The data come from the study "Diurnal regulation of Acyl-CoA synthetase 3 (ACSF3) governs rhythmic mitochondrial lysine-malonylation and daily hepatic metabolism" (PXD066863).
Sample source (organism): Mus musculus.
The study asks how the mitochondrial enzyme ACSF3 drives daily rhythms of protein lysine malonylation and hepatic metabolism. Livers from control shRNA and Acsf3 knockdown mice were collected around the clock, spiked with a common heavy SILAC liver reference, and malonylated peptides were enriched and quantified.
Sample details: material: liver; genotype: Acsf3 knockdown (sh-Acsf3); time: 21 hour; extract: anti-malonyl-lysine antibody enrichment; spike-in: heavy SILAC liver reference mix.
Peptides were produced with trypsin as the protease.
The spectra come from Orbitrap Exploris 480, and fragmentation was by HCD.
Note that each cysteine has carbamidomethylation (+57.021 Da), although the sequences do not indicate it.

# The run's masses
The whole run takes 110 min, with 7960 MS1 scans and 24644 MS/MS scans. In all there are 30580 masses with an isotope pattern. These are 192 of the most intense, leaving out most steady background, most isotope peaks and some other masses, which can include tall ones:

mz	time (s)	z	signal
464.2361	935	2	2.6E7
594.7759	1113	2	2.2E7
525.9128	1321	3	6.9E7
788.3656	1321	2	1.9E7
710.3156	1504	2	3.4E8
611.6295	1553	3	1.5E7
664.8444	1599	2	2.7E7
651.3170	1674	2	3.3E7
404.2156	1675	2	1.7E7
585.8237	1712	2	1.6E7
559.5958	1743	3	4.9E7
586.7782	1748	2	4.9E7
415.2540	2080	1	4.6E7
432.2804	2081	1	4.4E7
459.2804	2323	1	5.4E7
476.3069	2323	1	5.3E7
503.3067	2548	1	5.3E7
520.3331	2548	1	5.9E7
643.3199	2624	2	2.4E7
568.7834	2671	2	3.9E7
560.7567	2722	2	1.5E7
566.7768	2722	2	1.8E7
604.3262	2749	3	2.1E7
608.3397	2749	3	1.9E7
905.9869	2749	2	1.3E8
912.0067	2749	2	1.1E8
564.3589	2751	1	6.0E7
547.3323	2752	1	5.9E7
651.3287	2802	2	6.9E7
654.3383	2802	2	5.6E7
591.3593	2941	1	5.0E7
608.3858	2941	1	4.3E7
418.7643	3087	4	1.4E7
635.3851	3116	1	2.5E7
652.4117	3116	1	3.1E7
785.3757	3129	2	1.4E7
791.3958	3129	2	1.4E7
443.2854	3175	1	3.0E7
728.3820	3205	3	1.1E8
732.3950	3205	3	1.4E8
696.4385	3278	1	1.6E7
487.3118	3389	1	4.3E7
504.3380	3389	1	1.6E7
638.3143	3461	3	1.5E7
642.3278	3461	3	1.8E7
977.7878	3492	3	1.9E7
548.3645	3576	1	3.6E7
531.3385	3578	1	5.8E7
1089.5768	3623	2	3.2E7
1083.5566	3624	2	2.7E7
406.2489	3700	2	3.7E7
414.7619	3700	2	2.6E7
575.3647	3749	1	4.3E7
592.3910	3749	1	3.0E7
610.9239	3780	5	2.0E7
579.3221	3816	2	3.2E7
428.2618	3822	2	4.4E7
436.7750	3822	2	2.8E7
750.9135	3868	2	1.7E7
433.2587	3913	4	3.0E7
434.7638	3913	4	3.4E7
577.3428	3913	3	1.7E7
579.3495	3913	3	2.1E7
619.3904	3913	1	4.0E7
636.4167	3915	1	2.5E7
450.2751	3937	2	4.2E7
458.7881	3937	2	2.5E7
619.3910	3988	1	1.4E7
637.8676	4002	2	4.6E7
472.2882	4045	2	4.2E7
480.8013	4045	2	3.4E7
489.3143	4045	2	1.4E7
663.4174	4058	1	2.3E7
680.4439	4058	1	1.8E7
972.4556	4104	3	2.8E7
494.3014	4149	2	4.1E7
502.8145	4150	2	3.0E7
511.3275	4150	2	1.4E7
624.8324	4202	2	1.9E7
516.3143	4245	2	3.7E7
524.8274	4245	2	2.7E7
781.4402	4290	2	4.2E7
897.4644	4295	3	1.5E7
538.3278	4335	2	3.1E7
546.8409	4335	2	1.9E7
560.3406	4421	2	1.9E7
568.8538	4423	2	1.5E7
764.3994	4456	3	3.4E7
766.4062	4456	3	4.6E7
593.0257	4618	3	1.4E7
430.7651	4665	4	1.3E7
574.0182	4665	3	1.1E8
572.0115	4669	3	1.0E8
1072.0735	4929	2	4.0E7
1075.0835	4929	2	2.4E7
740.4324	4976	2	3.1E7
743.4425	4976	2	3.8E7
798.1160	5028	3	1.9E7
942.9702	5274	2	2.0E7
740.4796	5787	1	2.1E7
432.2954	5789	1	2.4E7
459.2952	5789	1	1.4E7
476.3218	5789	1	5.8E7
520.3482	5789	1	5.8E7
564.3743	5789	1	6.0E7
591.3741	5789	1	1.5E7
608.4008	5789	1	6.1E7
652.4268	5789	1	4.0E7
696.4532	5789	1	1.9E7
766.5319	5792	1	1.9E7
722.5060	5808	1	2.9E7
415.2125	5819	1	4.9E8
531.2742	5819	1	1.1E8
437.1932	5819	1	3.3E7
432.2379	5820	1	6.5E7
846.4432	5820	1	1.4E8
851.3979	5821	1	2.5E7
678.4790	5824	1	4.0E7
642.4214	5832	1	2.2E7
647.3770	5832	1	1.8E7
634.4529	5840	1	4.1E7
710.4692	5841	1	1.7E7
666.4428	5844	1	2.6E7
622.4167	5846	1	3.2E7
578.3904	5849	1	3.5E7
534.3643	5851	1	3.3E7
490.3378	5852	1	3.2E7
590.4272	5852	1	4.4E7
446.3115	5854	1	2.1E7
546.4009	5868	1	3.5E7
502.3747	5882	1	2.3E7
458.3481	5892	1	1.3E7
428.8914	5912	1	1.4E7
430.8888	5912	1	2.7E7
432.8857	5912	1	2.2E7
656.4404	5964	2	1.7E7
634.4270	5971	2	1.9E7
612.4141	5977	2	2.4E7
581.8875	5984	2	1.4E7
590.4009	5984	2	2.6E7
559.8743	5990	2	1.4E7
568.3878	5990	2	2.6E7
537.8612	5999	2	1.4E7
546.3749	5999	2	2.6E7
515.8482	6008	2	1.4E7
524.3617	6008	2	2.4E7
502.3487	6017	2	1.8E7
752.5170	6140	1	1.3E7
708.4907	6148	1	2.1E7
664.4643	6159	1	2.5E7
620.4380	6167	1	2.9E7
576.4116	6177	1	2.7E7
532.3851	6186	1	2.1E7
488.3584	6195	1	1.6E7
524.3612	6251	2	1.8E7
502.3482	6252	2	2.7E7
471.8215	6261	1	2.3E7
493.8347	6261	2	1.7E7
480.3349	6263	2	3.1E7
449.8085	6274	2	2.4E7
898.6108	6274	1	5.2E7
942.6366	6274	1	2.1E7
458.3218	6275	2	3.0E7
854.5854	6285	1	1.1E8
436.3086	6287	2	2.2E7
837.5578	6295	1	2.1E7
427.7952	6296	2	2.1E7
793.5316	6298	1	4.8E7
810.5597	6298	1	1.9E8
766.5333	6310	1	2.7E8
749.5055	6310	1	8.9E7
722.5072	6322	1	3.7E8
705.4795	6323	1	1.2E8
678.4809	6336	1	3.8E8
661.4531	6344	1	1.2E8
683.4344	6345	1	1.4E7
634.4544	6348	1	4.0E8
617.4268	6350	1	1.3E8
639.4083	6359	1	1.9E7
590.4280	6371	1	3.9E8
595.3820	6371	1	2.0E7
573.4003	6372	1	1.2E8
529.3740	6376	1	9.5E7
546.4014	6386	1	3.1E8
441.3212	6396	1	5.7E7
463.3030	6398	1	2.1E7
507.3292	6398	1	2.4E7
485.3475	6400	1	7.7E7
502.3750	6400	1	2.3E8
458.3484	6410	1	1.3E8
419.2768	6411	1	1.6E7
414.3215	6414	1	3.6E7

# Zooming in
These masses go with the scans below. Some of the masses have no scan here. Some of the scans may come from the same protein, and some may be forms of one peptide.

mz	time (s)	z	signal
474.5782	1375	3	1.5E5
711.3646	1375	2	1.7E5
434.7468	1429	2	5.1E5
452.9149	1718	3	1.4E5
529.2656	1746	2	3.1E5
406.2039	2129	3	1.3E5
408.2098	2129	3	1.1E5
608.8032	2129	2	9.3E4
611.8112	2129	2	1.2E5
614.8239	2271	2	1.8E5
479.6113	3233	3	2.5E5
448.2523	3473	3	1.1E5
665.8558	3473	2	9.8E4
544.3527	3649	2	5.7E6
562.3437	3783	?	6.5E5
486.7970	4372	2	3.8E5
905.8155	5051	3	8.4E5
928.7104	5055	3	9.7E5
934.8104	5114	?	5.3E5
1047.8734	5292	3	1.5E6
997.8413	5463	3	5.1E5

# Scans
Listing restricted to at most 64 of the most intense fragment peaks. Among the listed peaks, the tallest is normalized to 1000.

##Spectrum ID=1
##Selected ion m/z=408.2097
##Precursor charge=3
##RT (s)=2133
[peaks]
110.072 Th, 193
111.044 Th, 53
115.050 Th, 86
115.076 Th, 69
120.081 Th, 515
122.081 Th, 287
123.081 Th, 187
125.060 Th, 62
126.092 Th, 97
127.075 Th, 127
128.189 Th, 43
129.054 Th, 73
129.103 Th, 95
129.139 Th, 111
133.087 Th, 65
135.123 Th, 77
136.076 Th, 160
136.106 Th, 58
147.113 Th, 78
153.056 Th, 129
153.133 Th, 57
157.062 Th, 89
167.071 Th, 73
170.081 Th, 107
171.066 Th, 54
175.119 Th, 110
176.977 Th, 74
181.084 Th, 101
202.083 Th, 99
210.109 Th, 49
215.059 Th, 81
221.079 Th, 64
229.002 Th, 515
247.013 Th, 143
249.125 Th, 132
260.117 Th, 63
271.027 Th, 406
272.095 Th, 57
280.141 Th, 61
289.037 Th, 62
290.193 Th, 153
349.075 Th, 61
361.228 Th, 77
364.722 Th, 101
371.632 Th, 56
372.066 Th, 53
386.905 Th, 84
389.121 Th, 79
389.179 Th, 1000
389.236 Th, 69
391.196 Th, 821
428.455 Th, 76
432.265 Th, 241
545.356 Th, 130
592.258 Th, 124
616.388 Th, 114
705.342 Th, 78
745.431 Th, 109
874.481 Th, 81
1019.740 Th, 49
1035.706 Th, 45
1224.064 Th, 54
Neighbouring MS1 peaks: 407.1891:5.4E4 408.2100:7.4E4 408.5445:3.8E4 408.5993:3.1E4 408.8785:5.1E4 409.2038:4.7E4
Rank 1: SNFEEALAAHK[Label:13C(6)]
Confidence in the match: almost certain
Source protein: Protein disulfide-isomerase (P4hb, P09103)
Annotation: 110.07: imm(H), 120.08: imm(F), 135.12: y1-H2O, 136.11: y1-NH3, 153.13: y1, 202.08: b2, 280.14: internal AAH, 290.19: y2, 361.23: y3, 432.27: y4, 545.36: y5, 616.39: y6, 745.43: y7, 874.48: y8

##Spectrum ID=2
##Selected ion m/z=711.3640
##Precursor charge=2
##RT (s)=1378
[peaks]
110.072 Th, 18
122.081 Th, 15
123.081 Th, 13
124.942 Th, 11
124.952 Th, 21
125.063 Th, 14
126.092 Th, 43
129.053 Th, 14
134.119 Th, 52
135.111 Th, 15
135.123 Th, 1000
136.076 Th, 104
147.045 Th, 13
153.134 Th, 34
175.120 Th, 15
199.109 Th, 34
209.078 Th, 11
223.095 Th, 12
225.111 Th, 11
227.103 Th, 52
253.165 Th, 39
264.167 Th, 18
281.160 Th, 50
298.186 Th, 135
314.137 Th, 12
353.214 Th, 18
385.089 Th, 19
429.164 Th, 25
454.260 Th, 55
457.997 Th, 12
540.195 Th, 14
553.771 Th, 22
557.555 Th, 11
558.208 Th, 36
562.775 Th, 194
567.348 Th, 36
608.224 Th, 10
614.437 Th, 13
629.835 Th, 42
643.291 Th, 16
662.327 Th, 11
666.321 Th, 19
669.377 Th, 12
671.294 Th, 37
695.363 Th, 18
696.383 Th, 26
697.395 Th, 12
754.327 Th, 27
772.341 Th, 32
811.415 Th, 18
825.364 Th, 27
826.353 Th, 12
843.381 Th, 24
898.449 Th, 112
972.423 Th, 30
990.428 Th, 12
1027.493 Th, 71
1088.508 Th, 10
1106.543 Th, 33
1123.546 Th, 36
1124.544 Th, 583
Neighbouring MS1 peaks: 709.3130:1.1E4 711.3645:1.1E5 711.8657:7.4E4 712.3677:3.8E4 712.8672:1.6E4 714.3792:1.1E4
Rank 1: YK[Label:13C(6)]PESDELTAEK[Label:13C(6)]
Confidence in the match: almost certain
Source protein: Protein disulfide-isomerase (P4hb, P09103)
Annotation: 135.12: y1-H2O, 136.08: imm(Y), 153.13: y1, 199.11: internal PE-CO, 227.10: internal PE, 264.17: y2-H2O, 281.16: b2-NH3, 298.19: b2, 314.14: internal PES, 353.21: y3, 429.16: internal PESD, 454.26: y4, 553.77: y10-H2O²⁺, 558.21: internal PESDE, 562.78: y10²⁺, 567.35: y5, 629.84: y11²⁺, 671.29: internal PESDEL, 696.38: y6, 811.42: y7, 898.45: y8, 1027.49: y9, 1106.54: y10-H2O, 1124.54: y10

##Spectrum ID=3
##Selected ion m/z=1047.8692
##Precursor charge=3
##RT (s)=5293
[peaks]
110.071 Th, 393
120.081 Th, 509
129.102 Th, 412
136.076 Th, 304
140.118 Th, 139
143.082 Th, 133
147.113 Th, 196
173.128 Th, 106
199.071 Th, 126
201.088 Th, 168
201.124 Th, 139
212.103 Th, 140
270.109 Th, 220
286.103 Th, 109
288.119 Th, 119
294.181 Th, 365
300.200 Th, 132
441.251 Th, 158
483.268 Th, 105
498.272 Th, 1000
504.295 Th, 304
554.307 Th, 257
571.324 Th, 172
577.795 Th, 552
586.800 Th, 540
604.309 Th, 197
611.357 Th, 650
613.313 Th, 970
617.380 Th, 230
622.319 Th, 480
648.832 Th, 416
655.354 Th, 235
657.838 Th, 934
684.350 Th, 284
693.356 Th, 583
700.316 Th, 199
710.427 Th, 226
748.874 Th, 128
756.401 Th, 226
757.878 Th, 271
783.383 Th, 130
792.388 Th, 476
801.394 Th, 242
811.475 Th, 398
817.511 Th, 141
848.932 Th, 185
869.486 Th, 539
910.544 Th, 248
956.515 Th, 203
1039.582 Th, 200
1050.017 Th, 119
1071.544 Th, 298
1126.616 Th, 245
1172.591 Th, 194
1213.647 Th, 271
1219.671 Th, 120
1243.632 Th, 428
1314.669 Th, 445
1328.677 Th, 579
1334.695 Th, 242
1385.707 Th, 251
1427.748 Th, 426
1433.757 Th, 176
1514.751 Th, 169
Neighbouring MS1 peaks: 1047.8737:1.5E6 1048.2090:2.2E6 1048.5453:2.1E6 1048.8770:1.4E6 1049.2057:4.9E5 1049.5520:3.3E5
Rank 1: RTGPAATTLSDTAAAESLVDSSEVTVIGFFK
Confidence in the match: almost certain
Source protein: Protein disulfide-isomerase (P4hb, P09103)
Annotation: 120.08: imm(F), 129.10: y1-H2O, 143.08: internal AA, 147.11: y1, 173.13: internal LS-CO, 201.09: internal AE, 201.12: internal LS, 270.11: internal DTA-H2O, 288.12: internal DTA, 294.18: y2, 441.25: y3, 483.27: b5, 498.27: y4, 554.31: b6, 577.80: b12-H2O²⁺, 586.80: b12²⁺, 611.36: y5, 613.31: b13-H2O²⁺, 622.32: b13²⁺, 648.83: b14-H2O²⁺, 655.35: b7, 657.84: b14²⁺, 684.35: b15-H2O²⁺, 693.36: b15²⁺, 710.43: y6, 748.87: b16-H2O²⁺, 756.40: b8, 757.88: b16²⁺, 792.39: b17-H2O²⁺, 801.39: b17²⁺, 811.48: y7, 848.93: b18-H2O²⁺, 869.49: b9, 910.54: y8, 956.52: b10, 1039.58: y9, 1071.54: b11, 1126.62: y10, 1172.59: b12, 1213.65: y11, 1243.63: b13, 1314.67: b14, 1328.68: y12, 1385.71: b15, 1427.75: y13, 1514.75: b16

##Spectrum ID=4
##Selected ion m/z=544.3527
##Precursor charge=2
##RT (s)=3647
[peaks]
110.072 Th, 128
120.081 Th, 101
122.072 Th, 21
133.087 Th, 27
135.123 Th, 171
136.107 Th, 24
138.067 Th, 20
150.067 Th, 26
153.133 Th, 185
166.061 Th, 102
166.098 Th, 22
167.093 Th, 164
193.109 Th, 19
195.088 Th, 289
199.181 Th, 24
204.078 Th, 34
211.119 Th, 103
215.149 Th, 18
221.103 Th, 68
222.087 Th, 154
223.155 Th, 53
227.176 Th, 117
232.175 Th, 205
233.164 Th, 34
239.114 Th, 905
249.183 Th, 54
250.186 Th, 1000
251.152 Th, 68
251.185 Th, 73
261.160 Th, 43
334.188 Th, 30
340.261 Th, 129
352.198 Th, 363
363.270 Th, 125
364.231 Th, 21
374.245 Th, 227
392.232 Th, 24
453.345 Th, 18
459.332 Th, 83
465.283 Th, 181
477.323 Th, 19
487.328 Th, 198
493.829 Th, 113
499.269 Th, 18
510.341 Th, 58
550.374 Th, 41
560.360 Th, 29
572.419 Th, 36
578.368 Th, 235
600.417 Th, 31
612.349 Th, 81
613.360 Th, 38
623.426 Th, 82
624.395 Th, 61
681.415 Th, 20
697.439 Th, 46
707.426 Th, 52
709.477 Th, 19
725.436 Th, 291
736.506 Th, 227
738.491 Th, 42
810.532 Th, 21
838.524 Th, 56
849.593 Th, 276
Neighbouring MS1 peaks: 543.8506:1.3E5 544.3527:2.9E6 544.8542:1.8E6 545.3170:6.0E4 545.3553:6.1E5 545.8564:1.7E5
Rank 1: THILLFLPK[Label:13C(6)]
Confidence in the match: almost certain
Source protein: Protein disulfide-isomerase (P4hb, P09103)
Annotation: 110.07: imm(H), 120.08: imm(F), 135.12: y1-H2O, 136.11: y1-NH3, 153.13: y1, 199.18: internal IL-CO, 211.12: a2, 221.10: b2-H2O, 223.16: internal HI-CO, 227.18: internal IL, 232.18: y2-H2O, 233.16: internal LF-CO, 239.11: b2, 250.19: y2, 251.15: internal HI, 261.16: internal LF, 334.19: b3-H2O, 340.26: internal ILL, 352.20: b3, 363.27: y3, 374.25: internal LLF, 465.28: b4, 477.32: internal HILL, 487.33: internal ILLF, 493.83: y8²⁺, 510.34: y4, 550.37: a5, 560.36: b5-H2O, 578.37: b5, 623.43: y5, 697.44: a6, 707.43: b6-H2O, 725.44: b6, 736.51: y6, 838.52: b7, 849.59: y7

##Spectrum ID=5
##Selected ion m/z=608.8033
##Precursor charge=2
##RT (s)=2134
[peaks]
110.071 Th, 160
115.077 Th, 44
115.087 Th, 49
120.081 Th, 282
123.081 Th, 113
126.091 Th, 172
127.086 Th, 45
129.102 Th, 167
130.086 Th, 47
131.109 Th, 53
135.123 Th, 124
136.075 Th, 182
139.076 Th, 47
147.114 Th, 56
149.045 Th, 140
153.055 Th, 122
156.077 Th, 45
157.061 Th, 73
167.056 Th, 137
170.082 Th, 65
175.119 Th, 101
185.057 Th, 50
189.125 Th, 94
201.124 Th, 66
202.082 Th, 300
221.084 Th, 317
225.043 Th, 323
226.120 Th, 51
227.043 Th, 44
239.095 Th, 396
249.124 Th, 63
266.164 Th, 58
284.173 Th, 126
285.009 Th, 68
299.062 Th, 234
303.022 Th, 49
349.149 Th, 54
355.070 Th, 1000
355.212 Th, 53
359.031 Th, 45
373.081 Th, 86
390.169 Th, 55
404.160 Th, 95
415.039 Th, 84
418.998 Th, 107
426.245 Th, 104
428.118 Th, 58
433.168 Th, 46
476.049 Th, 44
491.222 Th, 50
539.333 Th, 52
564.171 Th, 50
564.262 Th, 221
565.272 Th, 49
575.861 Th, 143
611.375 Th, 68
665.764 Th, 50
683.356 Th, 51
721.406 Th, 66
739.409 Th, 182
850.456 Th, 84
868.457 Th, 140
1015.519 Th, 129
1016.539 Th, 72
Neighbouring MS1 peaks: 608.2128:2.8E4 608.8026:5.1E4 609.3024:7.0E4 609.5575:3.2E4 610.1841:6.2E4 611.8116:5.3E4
Compared with scan 1, the neutral mass is about 6.02 Da lighter. Shared peaks include scan 1's b2. Moved by the same mass: scan 1's y1 to 147.11, y2 to 284.17, y3 to 355.21, y4 to 426.25, y5 to 539.33.
Rank 1: SNFEEALAAHK
Confidence in the match: almost certain
Source protein: Protein disulfide-isomerase (P4hb, P09103)
Annotation: 110.07: imm(H), 120.08: imm(F), 129.10: y1-H2O, 130.09: y1-NH3, 147.11: y1, 185.06: b2-NH3, 202.08: b2, 266.16: y2-H2O, 284.17: y2, 349.15: b3, 355.21: y3, 426.25: y4, 539.33: y5, 721.41: y7-H2O, 739.41: y7, 850.46: y8-H2O, 868.46: y8, 1015.52: y9

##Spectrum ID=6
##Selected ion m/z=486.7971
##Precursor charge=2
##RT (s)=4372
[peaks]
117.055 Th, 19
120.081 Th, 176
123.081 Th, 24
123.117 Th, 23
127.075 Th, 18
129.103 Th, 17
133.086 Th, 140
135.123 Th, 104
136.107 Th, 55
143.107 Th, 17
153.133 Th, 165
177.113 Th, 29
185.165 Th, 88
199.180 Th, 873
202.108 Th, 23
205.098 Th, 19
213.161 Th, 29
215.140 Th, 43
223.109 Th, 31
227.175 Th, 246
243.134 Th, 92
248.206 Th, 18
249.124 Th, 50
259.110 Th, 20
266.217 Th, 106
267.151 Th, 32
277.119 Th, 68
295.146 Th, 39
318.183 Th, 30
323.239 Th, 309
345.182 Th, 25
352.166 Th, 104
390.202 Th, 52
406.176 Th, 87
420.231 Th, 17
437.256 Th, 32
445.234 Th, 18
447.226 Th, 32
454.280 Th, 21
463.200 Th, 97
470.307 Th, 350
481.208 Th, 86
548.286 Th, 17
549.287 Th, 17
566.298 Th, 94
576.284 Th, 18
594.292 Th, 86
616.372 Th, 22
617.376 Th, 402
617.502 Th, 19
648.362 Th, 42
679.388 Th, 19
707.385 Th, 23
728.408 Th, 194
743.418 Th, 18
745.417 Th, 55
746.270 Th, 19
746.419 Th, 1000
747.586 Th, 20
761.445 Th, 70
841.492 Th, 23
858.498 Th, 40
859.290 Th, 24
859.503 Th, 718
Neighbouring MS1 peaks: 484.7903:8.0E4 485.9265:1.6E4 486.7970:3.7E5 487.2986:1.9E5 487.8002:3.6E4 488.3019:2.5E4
Rank 1: ILEFFGLK[Label:13C(6)]
Confidence in the match: almost certain
Source protein: Protein disulfide-isomerase (P4hb, P09103)
Annotation: 120.08: imm(F), 135.12: y1-H2O, 136.11: y1-NH3, 153.13: y1, 199.18: a2, 205.10: internal FG, 215.14: internal LE-CO, 227.18: b2, 243.13: internal LE, 248.21: y2-H2O, 249.12: internal EF-CO, 259.11: internal EF-H2O, 266.22: y2, 267.15: internal FF-CO, 277.12: internal EF, 295.15: internal FF, 318.18: internal FGL, 323.24: y3, 352.17: internal FFG, 390.20: internal LEF, 470.31: y4, 481.21: internal EFFG, 617.38: y5, 728.41: y6-H2O, 746.42: y6, 841.49: y7-H2O, 859.50: y7

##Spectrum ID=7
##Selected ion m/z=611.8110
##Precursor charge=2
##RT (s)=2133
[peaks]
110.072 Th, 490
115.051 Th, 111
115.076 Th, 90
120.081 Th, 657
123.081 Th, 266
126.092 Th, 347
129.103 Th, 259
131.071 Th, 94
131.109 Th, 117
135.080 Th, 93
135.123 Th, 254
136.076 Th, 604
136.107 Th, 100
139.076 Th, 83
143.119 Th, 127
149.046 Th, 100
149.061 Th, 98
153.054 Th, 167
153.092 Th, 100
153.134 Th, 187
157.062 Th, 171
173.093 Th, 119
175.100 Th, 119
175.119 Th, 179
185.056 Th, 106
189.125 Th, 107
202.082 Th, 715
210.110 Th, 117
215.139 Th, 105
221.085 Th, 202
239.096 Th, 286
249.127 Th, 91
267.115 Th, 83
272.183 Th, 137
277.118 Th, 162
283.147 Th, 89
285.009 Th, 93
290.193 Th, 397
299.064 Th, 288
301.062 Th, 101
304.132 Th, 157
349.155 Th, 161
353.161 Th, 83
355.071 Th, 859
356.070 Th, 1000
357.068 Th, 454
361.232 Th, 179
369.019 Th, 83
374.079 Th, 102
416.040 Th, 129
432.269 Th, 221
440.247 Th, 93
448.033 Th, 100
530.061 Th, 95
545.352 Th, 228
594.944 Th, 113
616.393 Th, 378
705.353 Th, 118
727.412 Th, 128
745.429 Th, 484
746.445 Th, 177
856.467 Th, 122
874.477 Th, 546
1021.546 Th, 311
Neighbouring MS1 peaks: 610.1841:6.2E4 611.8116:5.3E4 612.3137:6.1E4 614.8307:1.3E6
Same neutral mass as scan 1, in a different charge state and at about the same time. The peaks in common include that scan's y1, y2, y3, y4, y5, y6, y7 and y8.
Rank 1: SNFEEALAAHK[Label:13C(6)]
Confidence in the match: almost certain
Source protein: Protein disulfide-isomerase (P4hb, P09103)
Annotation: 110.07: imm(H), 120.08: imm(F), 135.12: y1-H2O, 136.11: y1-NH3, 153.13: y1, 185.06: b2-NH3, 202.08: b2, 272.18: y2-H2O, 290.19: y2, 349.16: b3, 361.23: y3, 432.27: y4, 545.35: y5, 616.39: y6, 745.43: y7, 856.47: y8-H2O, 874.48: y8, 1021.55: y9

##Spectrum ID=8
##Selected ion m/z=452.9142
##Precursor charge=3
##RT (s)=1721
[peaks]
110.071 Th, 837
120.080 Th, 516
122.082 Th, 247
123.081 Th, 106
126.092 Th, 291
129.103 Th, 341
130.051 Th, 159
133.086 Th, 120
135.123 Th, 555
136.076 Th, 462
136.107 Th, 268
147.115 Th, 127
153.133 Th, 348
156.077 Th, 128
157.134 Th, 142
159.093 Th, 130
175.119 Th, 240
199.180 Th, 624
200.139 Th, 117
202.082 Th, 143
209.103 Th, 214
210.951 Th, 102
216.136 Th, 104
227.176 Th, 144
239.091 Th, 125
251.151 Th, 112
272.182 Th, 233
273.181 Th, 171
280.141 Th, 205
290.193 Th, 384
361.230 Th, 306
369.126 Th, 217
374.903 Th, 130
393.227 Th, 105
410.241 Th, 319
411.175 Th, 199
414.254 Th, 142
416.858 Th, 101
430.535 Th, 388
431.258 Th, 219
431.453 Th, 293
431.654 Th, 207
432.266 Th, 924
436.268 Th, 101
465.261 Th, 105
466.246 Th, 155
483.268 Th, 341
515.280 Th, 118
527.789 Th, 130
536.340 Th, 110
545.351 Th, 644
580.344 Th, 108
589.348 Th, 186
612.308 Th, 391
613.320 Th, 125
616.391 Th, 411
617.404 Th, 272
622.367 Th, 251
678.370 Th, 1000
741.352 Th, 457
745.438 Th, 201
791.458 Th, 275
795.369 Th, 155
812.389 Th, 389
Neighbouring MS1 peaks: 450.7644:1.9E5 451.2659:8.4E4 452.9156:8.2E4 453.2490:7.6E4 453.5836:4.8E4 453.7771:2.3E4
Against scan 7, this peptide measures about 134.11 Da heavier. The peaks in common include that scan's y1, y2, y3, y4, y5, y6 and y7. Shifted by that mass: that scan's b3 to 483.27 (b4 here).
Rank 1: K[Label:13C(6)]SNFEEALAAHK[Label:13C(6)]
Confidence in the match: almost certain
Source protein: Protein disulfide-isomerase (P4hb, P09103)
Annotation: 110.07: imm(H), 120.08: imm(F), 135.12: y1-H2O, 136.11: y1-NH3, 153.13: y1, 202.08: internal SN, 209.10: internal AH, 272.18: y2-H2O, 273.18: y5²⁺, 280.14: internal AAH, 290.19: y2, 361.23: y3, 393.23: internal LAAH, 414.25: y4-H2O, 432.27: y4, 465.26: b4-H2O, 466.25: b4-NH3, 483.27: b4, 545.35: y5, 612.31: b5, 616.39: y6, 741.35: b6, 745.44: y7, 795.37: b7-NH3, 812.39: b7

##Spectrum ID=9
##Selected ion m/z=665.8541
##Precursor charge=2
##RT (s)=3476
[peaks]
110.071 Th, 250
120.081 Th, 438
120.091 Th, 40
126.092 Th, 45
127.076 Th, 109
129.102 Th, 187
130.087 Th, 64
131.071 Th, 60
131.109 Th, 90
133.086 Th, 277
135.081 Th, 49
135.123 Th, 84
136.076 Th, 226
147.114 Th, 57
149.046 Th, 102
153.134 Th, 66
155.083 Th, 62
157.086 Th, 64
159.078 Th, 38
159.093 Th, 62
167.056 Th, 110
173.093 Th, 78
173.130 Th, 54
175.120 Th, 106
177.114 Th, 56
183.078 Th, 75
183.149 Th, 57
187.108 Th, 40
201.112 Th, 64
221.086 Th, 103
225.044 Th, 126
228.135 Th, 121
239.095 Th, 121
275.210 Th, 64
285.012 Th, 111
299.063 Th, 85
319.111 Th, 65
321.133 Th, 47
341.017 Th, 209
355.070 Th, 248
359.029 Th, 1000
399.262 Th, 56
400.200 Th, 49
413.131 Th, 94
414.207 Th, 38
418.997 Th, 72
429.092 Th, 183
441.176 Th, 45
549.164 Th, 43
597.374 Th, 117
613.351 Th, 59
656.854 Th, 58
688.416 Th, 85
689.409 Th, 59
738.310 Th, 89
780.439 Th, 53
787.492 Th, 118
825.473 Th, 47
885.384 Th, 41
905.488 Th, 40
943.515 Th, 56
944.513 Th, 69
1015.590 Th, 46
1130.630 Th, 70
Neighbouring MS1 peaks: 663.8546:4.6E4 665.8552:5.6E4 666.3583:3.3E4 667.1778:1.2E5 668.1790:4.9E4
Rank 1: EADDIVNWLKK
Confidence in the match: highly likely
Source protein: Protein disulfide-isomerase (P4hb, P09103)
Annotation: 129.10: y1-H2O, 130.09: y1-NH3, 147.11: y1, 159.09: imm(W), 173.09: a2, 183.08: b2-H2O, 275.21: y2, 413.13: b4-H2O, 656.85: p-H2O²⁺, 688.42: y5, 787.49: y6, 1015.59: y8, 1130.63: y9

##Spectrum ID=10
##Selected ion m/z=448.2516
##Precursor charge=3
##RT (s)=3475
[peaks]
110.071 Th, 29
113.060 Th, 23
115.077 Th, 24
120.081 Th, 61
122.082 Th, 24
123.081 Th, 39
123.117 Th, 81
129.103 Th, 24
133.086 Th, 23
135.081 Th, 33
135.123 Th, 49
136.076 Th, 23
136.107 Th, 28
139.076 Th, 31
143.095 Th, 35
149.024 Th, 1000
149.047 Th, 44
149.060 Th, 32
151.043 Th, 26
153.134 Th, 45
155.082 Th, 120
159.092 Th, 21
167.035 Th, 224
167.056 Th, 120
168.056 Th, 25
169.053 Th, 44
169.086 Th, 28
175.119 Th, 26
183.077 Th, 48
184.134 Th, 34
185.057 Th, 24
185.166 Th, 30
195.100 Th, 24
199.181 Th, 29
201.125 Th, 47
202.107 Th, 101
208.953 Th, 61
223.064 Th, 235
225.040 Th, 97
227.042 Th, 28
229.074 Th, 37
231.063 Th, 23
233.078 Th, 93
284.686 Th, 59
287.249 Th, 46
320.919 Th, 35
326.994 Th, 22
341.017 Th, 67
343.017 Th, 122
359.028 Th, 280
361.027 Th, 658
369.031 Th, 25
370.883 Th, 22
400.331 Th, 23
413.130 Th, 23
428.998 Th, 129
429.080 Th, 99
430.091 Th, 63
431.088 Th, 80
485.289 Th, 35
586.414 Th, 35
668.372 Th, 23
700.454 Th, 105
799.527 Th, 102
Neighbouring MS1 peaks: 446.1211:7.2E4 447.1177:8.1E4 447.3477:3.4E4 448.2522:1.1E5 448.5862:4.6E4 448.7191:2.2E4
Against scan 9, this peptide measures about 12.04 Da heavier. Shifted by that mass: scan 9's y2 to 287.25, y5 to 700.45, y6 to 799.53.
Rank 1: EADDIVNWLK[Label:13C(6)]K[Label:13C(6)]
Confidence in the match: highly likely
Source protein: Protein disulfide-isomerase (P4hb, P09103)
Annotation: 135.12: y1-H2O, 136.11: y1-NH3, 153.13: y1, 159.09: imm(W), 183.08: b2-H2O, 287.25: y2, 400.33: y3, 413.13: b4-H2O, 586.41: y4, 700.45: y5, 799.53: y6

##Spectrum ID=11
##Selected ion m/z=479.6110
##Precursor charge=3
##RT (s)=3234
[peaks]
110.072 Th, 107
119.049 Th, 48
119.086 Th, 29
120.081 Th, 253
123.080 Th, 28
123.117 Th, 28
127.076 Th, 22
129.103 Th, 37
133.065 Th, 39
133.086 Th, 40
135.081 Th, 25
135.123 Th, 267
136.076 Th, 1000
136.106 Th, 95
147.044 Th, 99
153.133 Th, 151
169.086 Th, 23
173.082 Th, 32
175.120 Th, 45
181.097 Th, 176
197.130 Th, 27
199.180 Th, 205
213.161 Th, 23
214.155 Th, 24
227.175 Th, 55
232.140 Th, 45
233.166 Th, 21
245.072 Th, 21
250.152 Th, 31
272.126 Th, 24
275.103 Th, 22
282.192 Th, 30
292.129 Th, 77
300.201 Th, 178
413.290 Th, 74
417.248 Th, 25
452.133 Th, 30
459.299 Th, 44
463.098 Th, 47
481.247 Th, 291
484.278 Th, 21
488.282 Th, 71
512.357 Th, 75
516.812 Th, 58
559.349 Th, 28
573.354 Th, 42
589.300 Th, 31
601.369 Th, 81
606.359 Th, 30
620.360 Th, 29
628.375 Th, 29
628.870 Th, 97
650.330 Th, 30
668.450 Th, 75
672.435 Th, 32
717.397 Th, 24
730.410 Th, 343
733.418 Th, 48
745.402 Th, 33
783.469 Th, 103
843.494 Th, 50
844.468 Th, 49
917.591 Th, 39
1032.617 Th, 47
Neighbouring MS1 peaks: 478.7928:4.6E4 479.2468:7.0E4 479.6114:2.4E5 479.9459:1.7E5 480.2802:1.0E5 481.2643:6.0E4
Rank 1: YQLDK[Label:13C(6)]DGVVLFK[Label:13C(6)]
Confidence in the match: almost certain
Source protein: Protein disulfide-isomerase (P4hb, P09103)
Annotation: 120.08: imm(F), 135.12: y1-H2O, 136.08: imm(Y), 136.11: y1-NH3, 153.13: y1, 213.16: internal VL, 250.15: internal DK[Label:13C(6)], 272.13: internal DGV, 275.10: b2-NH3, 282.19: y2-H2O, 292.13: b2, 300.20: y2, 413.29: y3, 459.30: y8²⁺, 512.36: y4, 516.81: y9²⁺, 573.35: y10²⁺, 628.38: y11-H2O²⁺, 628.87: y11-NH3²⁺, 668.45: y6, 783.47: y7, 917.59: y8, 1032.62: y9

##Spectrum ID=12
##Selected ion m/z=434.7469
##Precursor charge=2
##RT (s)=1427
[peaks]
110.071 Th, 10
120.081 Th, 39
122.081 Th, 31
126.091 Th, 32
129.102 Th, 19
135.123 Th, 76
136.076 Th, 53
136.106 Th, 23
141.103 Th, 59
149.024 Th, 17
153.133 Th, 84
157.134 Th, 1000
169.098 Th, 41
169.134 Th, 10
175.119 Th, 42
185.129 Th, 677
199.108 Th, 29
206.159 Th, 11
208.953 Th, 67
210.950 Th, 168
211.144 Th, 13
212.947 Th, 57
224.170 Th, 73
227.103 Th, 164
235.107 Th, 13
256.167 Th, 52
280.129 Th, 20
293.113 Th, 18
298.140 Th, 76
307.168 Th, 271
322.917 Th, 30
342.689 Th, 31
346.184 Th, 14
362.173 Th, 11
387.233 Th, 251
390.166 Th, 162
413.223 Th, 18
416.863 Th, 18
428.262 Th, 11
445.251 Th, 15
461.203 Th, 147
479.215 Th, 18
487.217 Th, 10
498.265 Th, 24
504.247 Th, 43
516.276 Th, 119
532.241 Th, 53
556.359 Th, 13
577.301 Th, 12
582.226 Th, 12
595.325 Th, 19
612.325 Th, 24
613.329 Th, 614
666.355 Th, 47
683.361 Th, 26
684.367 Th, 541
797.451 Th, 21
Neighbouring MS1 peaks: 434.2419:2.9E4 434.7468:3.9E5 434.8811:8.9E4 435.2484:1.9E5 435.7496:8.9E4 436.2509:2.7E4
Rank 1: ALAPEYAK[Label:13C(6)]
Confidence in the match: almost certain
Source protein: Protein disulfide-isomerase (P4hb, P09103)
Annotation: 135.12: y1-H2O, 136.08: imm(Y), 136.11: y1-NH3, 141.10: internal AP-CO, 153.13: y1, 157.13: a2, 169.10: internal AP, 185.13: b2, 199.11: internal PE-CO, 206.16: y2-H2O, 224.17: y2, 227.10: internal PE, 235.11: internal YA, 256.17: b3, 280.13: internal APE-H2O, 293.11: internal EY, 298.14: internal APE, 307.17: y5²⁺, 342.69: y6²⁺, 387.23: y3, 390.17: internal PEY, 461.20: internal APEY, 498.27: y4-H2O, 516.28: y4, 613.33: y5, 666.36: y6-H2O, 684.37: y6, 797.45: y7

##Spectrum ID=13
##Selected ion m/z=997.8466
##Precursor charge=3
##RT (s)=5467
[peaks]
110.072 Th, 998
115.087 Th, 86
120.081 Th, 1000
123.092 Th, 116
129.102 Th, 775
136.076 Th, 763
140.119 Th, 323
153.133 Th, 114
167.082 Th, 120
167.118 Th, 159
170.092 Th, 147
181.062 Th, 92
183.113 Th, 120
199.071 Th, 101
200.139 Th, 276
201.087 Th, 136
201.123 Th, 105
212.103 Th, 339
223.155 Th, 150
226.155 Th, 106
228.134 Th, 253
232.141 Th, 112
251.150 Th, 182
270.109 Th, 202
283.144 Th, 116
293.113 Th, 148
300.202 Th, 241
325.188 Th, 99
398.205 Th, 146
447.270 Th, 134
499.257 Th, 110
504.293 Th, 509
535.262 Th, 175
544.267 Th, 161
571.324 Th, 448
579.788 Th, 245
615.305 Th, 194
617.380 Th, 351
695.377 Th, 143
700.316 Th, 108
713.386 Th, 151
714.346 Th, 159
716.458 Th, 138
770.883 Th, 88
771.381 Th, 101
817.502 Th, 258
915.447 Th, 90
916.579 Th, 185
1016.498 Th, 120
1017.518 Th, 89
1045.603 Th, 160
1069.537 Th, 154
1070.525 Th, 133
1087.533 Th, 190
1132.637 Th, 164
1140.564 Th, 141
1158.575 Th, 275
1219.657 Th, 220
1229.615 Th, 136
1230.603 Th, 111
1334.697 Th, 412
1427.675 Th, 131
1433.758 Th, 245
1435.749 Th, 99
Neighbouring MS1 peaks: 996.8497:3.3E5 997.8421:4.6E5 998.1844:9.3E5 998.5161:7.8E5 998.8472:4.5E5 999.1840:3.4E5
Rank 1: TGPAATTLSDTAAAESLVDSSEVTVIGFFK[Label:13C(6)]
Confidence in the match: almost certain
Source protein: Protein disulfide-isomerase (P4hb, P09103)
Annotation: 120.08: imm(F), 153.13: y1, 183.11: internal LS-H2O, 201.09: internal AE, 201.12: internal LS, 228.13: a3, 300.20: y2, 398.21: b5, 447.27: y3, 499.26: b6, 504.29: y4, 617.38: y5, 695.38: b8-H2O, 713.39: b8, 716.46: y6, 817.50: y7, 915.45: b10, 1016.50: b11, 1045.60: y9, 1069.54: b12-H2O, 1087.53: b12, 1132.64: y10, 1140.56: b13-H2O, 1158.58: b13, 1219.66: y11, 1229.62: b14, 1334.70: y12, 1427.68: b16-H2O, 1433.76: y13

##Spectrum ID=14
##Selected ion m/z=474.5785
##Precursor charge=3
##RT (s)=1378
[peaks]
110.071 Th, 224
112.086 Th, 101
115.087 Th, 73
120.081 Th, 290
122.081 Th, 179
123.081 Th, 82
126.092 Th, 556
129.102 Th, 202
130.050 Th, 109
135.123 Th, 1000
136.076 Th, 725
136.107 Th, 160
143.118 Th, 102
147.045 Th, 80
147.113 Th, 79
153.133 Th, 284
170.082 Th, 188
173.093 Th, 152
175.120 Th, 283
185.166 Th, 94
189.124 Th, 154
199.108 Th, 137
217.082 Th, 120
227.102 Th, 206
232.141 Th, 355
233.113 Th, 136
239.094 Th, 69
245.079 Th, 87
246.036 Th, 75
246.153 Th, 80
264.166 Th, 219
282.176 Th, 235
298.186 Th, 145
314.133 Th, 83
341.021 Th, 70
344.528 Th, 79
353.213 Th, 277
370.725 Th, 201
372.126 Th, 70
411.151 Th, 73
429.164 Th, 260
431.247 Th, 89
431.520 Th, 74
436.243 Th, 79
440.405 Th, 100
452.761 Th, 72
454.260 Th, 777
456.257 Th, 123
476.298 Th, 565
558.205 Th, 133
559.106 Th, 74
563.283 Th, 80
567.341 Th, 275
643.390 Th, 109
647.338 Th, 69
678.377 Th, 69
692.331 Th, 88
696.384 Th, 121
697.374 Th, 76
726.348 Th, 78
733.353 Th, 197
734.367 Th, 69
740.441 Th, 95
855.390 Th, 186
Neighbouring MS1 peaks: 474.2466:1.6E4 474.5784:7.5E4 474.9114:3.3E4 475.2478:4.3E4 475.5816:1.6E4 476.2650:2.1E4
Same neutral mass as scan 2, at another charge and at about the same time. Recurring here: that scan's b2, y1, y3, y4, y5 and y6.
Rank 1: YK[Label:13C(6)]PESDELTAEK[Label:13C(6)]
Confidence in the match: almost certain
Source protein: Protein disulfide-isomerase (P4hb, P09103)
Annotation: 135.12: y1-H2O, 136.08: imm(Y), 136.11: y1-NH3, 153.13: y1, 264.17: y2-H2O, 282.18: y2, 298.19: b2, 314.13: internal PES, 353.21: y3, 429.16: internal PESD, 454.26: y4, 558.21: internal PESDE, 567.34: y5, 678.38: y6-H2O, 696.38: y6, 855.39: b7

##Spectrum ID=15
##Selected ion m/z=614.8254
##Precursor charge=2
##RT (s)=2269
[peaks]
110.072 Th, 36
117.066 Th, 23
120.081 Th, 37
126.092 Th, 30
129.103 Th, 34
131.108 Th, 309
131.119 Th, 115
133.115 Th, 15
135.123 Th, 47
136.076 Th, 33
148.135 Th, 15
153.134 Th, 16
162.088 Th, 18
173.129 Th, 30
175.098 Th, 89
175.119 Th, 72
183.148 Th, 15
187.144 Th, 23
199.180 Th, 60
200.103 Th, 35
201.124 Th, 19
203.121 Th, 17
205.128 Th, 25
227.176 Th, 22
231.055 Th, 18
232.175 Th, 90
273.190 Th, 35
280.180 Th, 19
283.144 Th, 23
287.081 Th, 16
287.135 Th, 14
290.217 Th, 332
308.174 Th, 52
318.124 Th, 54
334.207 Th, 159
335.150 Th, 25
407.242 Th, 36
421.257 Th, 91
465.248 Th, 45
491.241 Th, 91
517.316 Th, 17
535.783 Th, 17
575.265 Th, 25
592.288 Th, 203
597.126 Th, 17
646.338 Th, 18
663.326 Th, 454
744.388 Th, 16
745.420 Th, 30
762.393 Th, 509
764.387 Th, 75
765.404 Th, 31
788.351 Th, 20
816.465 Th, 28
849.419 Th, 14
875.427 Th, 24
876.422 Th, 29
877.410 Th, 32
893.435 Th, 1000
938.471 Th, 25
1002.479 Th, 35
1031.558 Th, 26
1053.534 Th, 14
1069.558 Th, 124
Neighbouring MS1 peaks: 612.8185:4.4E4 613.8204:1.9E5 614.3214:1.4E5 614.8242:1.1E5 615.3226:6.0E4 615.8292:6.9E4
Rank 1: no peptide assigned

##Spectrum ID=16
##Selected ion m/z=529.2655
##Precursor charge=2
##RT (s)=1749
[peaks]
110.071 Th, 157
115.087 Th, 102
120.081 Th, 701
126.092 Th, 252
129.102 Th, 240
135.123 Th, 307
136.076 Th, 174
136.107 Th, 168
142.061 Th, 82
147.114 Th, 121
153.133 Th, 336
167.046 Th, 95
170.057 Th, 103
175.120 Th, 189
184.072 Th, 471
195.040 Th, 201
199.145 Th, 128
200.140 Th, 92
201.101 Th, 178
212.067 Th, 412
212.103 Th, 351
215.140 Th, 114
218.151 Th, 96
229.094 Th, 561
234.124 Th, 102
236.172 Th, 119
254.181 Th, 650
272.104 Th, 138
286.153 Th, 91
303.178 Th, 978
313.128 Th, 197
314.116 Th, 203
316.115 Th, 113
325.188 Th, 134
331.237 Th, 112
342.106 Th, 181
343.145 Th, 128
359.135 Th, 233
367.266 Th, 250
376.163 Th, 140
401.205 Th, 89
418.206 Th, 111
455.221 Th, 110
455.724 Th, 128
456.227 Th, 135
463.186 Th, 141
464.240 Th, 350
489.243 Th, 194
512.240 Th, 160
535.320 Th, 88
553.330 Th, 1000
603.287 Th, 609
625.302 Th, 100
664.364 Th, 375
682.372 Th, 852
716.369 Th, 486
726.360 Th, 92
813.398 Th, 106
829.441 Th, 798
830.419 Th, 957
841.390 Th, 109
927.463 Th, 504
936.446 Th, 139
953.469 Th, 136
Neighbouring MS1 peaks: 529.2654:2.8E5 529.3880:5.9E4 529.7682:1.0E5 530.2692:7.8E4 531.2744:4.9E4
Rank 1: NNFEGEITK[Label:13C(6)]
Confidence in the match: almost certain
Source protein: Protein disulfide-isomerase (P4hb, P09103)
Annotation: 120.08: imm(F), 135.12: y1-H2O, 136.11: y1-NH3, 153.13: y1, 201.10: a2, 212.07: b2-NH3, 229.09: b2, 236.17: y2-H2O, 254.18: y2, 316.12: internal EGE, 359.14: b3-NH3, 367.27: y3, 376.16: b3, 401.21: internal GEIT, 463.19: internal FEGE, 535.32: y5-H2O, 553.33: y5, 664.36: y6-H2O, 682.37: y6, 829.44: y7

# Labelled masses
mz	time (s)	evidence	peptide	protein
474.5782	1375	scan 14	YK[Label:13C(6)]PESDELTAEK[Label:13C(6)]	P4hb
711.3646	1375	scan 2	YK[Label:13C(6)]PESDELTAEK[Label:13C(6)]	P4hb
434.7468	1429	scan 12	ALAPEYAK[Label:13C(6)]	P4hb
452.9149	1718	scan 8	K[Label:13C(6)]SNFEEALAAHK[Label:13C(6)]	P4hb
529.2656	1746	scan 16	NNFEGEITK[Label:13C(6)]	P4hb
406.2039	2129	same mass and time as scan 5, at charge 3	SNFEEALAAHK	P4hb
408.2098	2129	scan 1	SNFEEALAAHK[Label:13C(6)]	P4hb
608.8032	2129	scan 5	SNFEEALAAHK	P4hb
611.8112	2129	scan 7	SNFEEALAAHK[Label:13C(6)]	P4hb
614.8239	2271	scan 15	no label	-
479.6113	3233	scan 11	YQLDK[Label:13C(6)]DGVVLFK[Label:13C(6)]	P4hb
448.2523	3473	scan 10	EADDIVNWLK[Label:13C(6)]K[Label:13C(6)]	P4hb
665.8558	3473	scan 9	EADDIVNWLKK	P4hb
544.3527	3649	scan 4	THILLFLPK[Label:13C(6)]	P4hb
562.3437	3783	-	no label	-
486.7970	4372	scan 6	ILEFFGLK[Label:13C(6)]	P4hb
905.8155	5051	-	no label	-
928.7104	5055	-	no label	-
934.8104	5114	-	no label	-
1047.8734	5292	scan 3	RTGPAATTLSDTAAAESLVDSSEVTVIGFFK	P4hb
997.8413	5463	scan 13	TGPAATTLSDTAAAESLVDSSEVTVIGFFK[Label:13C(6)]	P4hb

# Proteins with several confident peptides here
- Scans 1, 2, 3, 4, 5, 6, 7, 8, 9, 10, 11, 12, 13, 14 and 16: 11 peptides of Protein disulfide-isomerase (P4hb, P09103). These scans cover residues 33-44, 60-67, 123-164, 198-209, 216-224, 257-265, 303-310 and 329-340 of its 509 residues.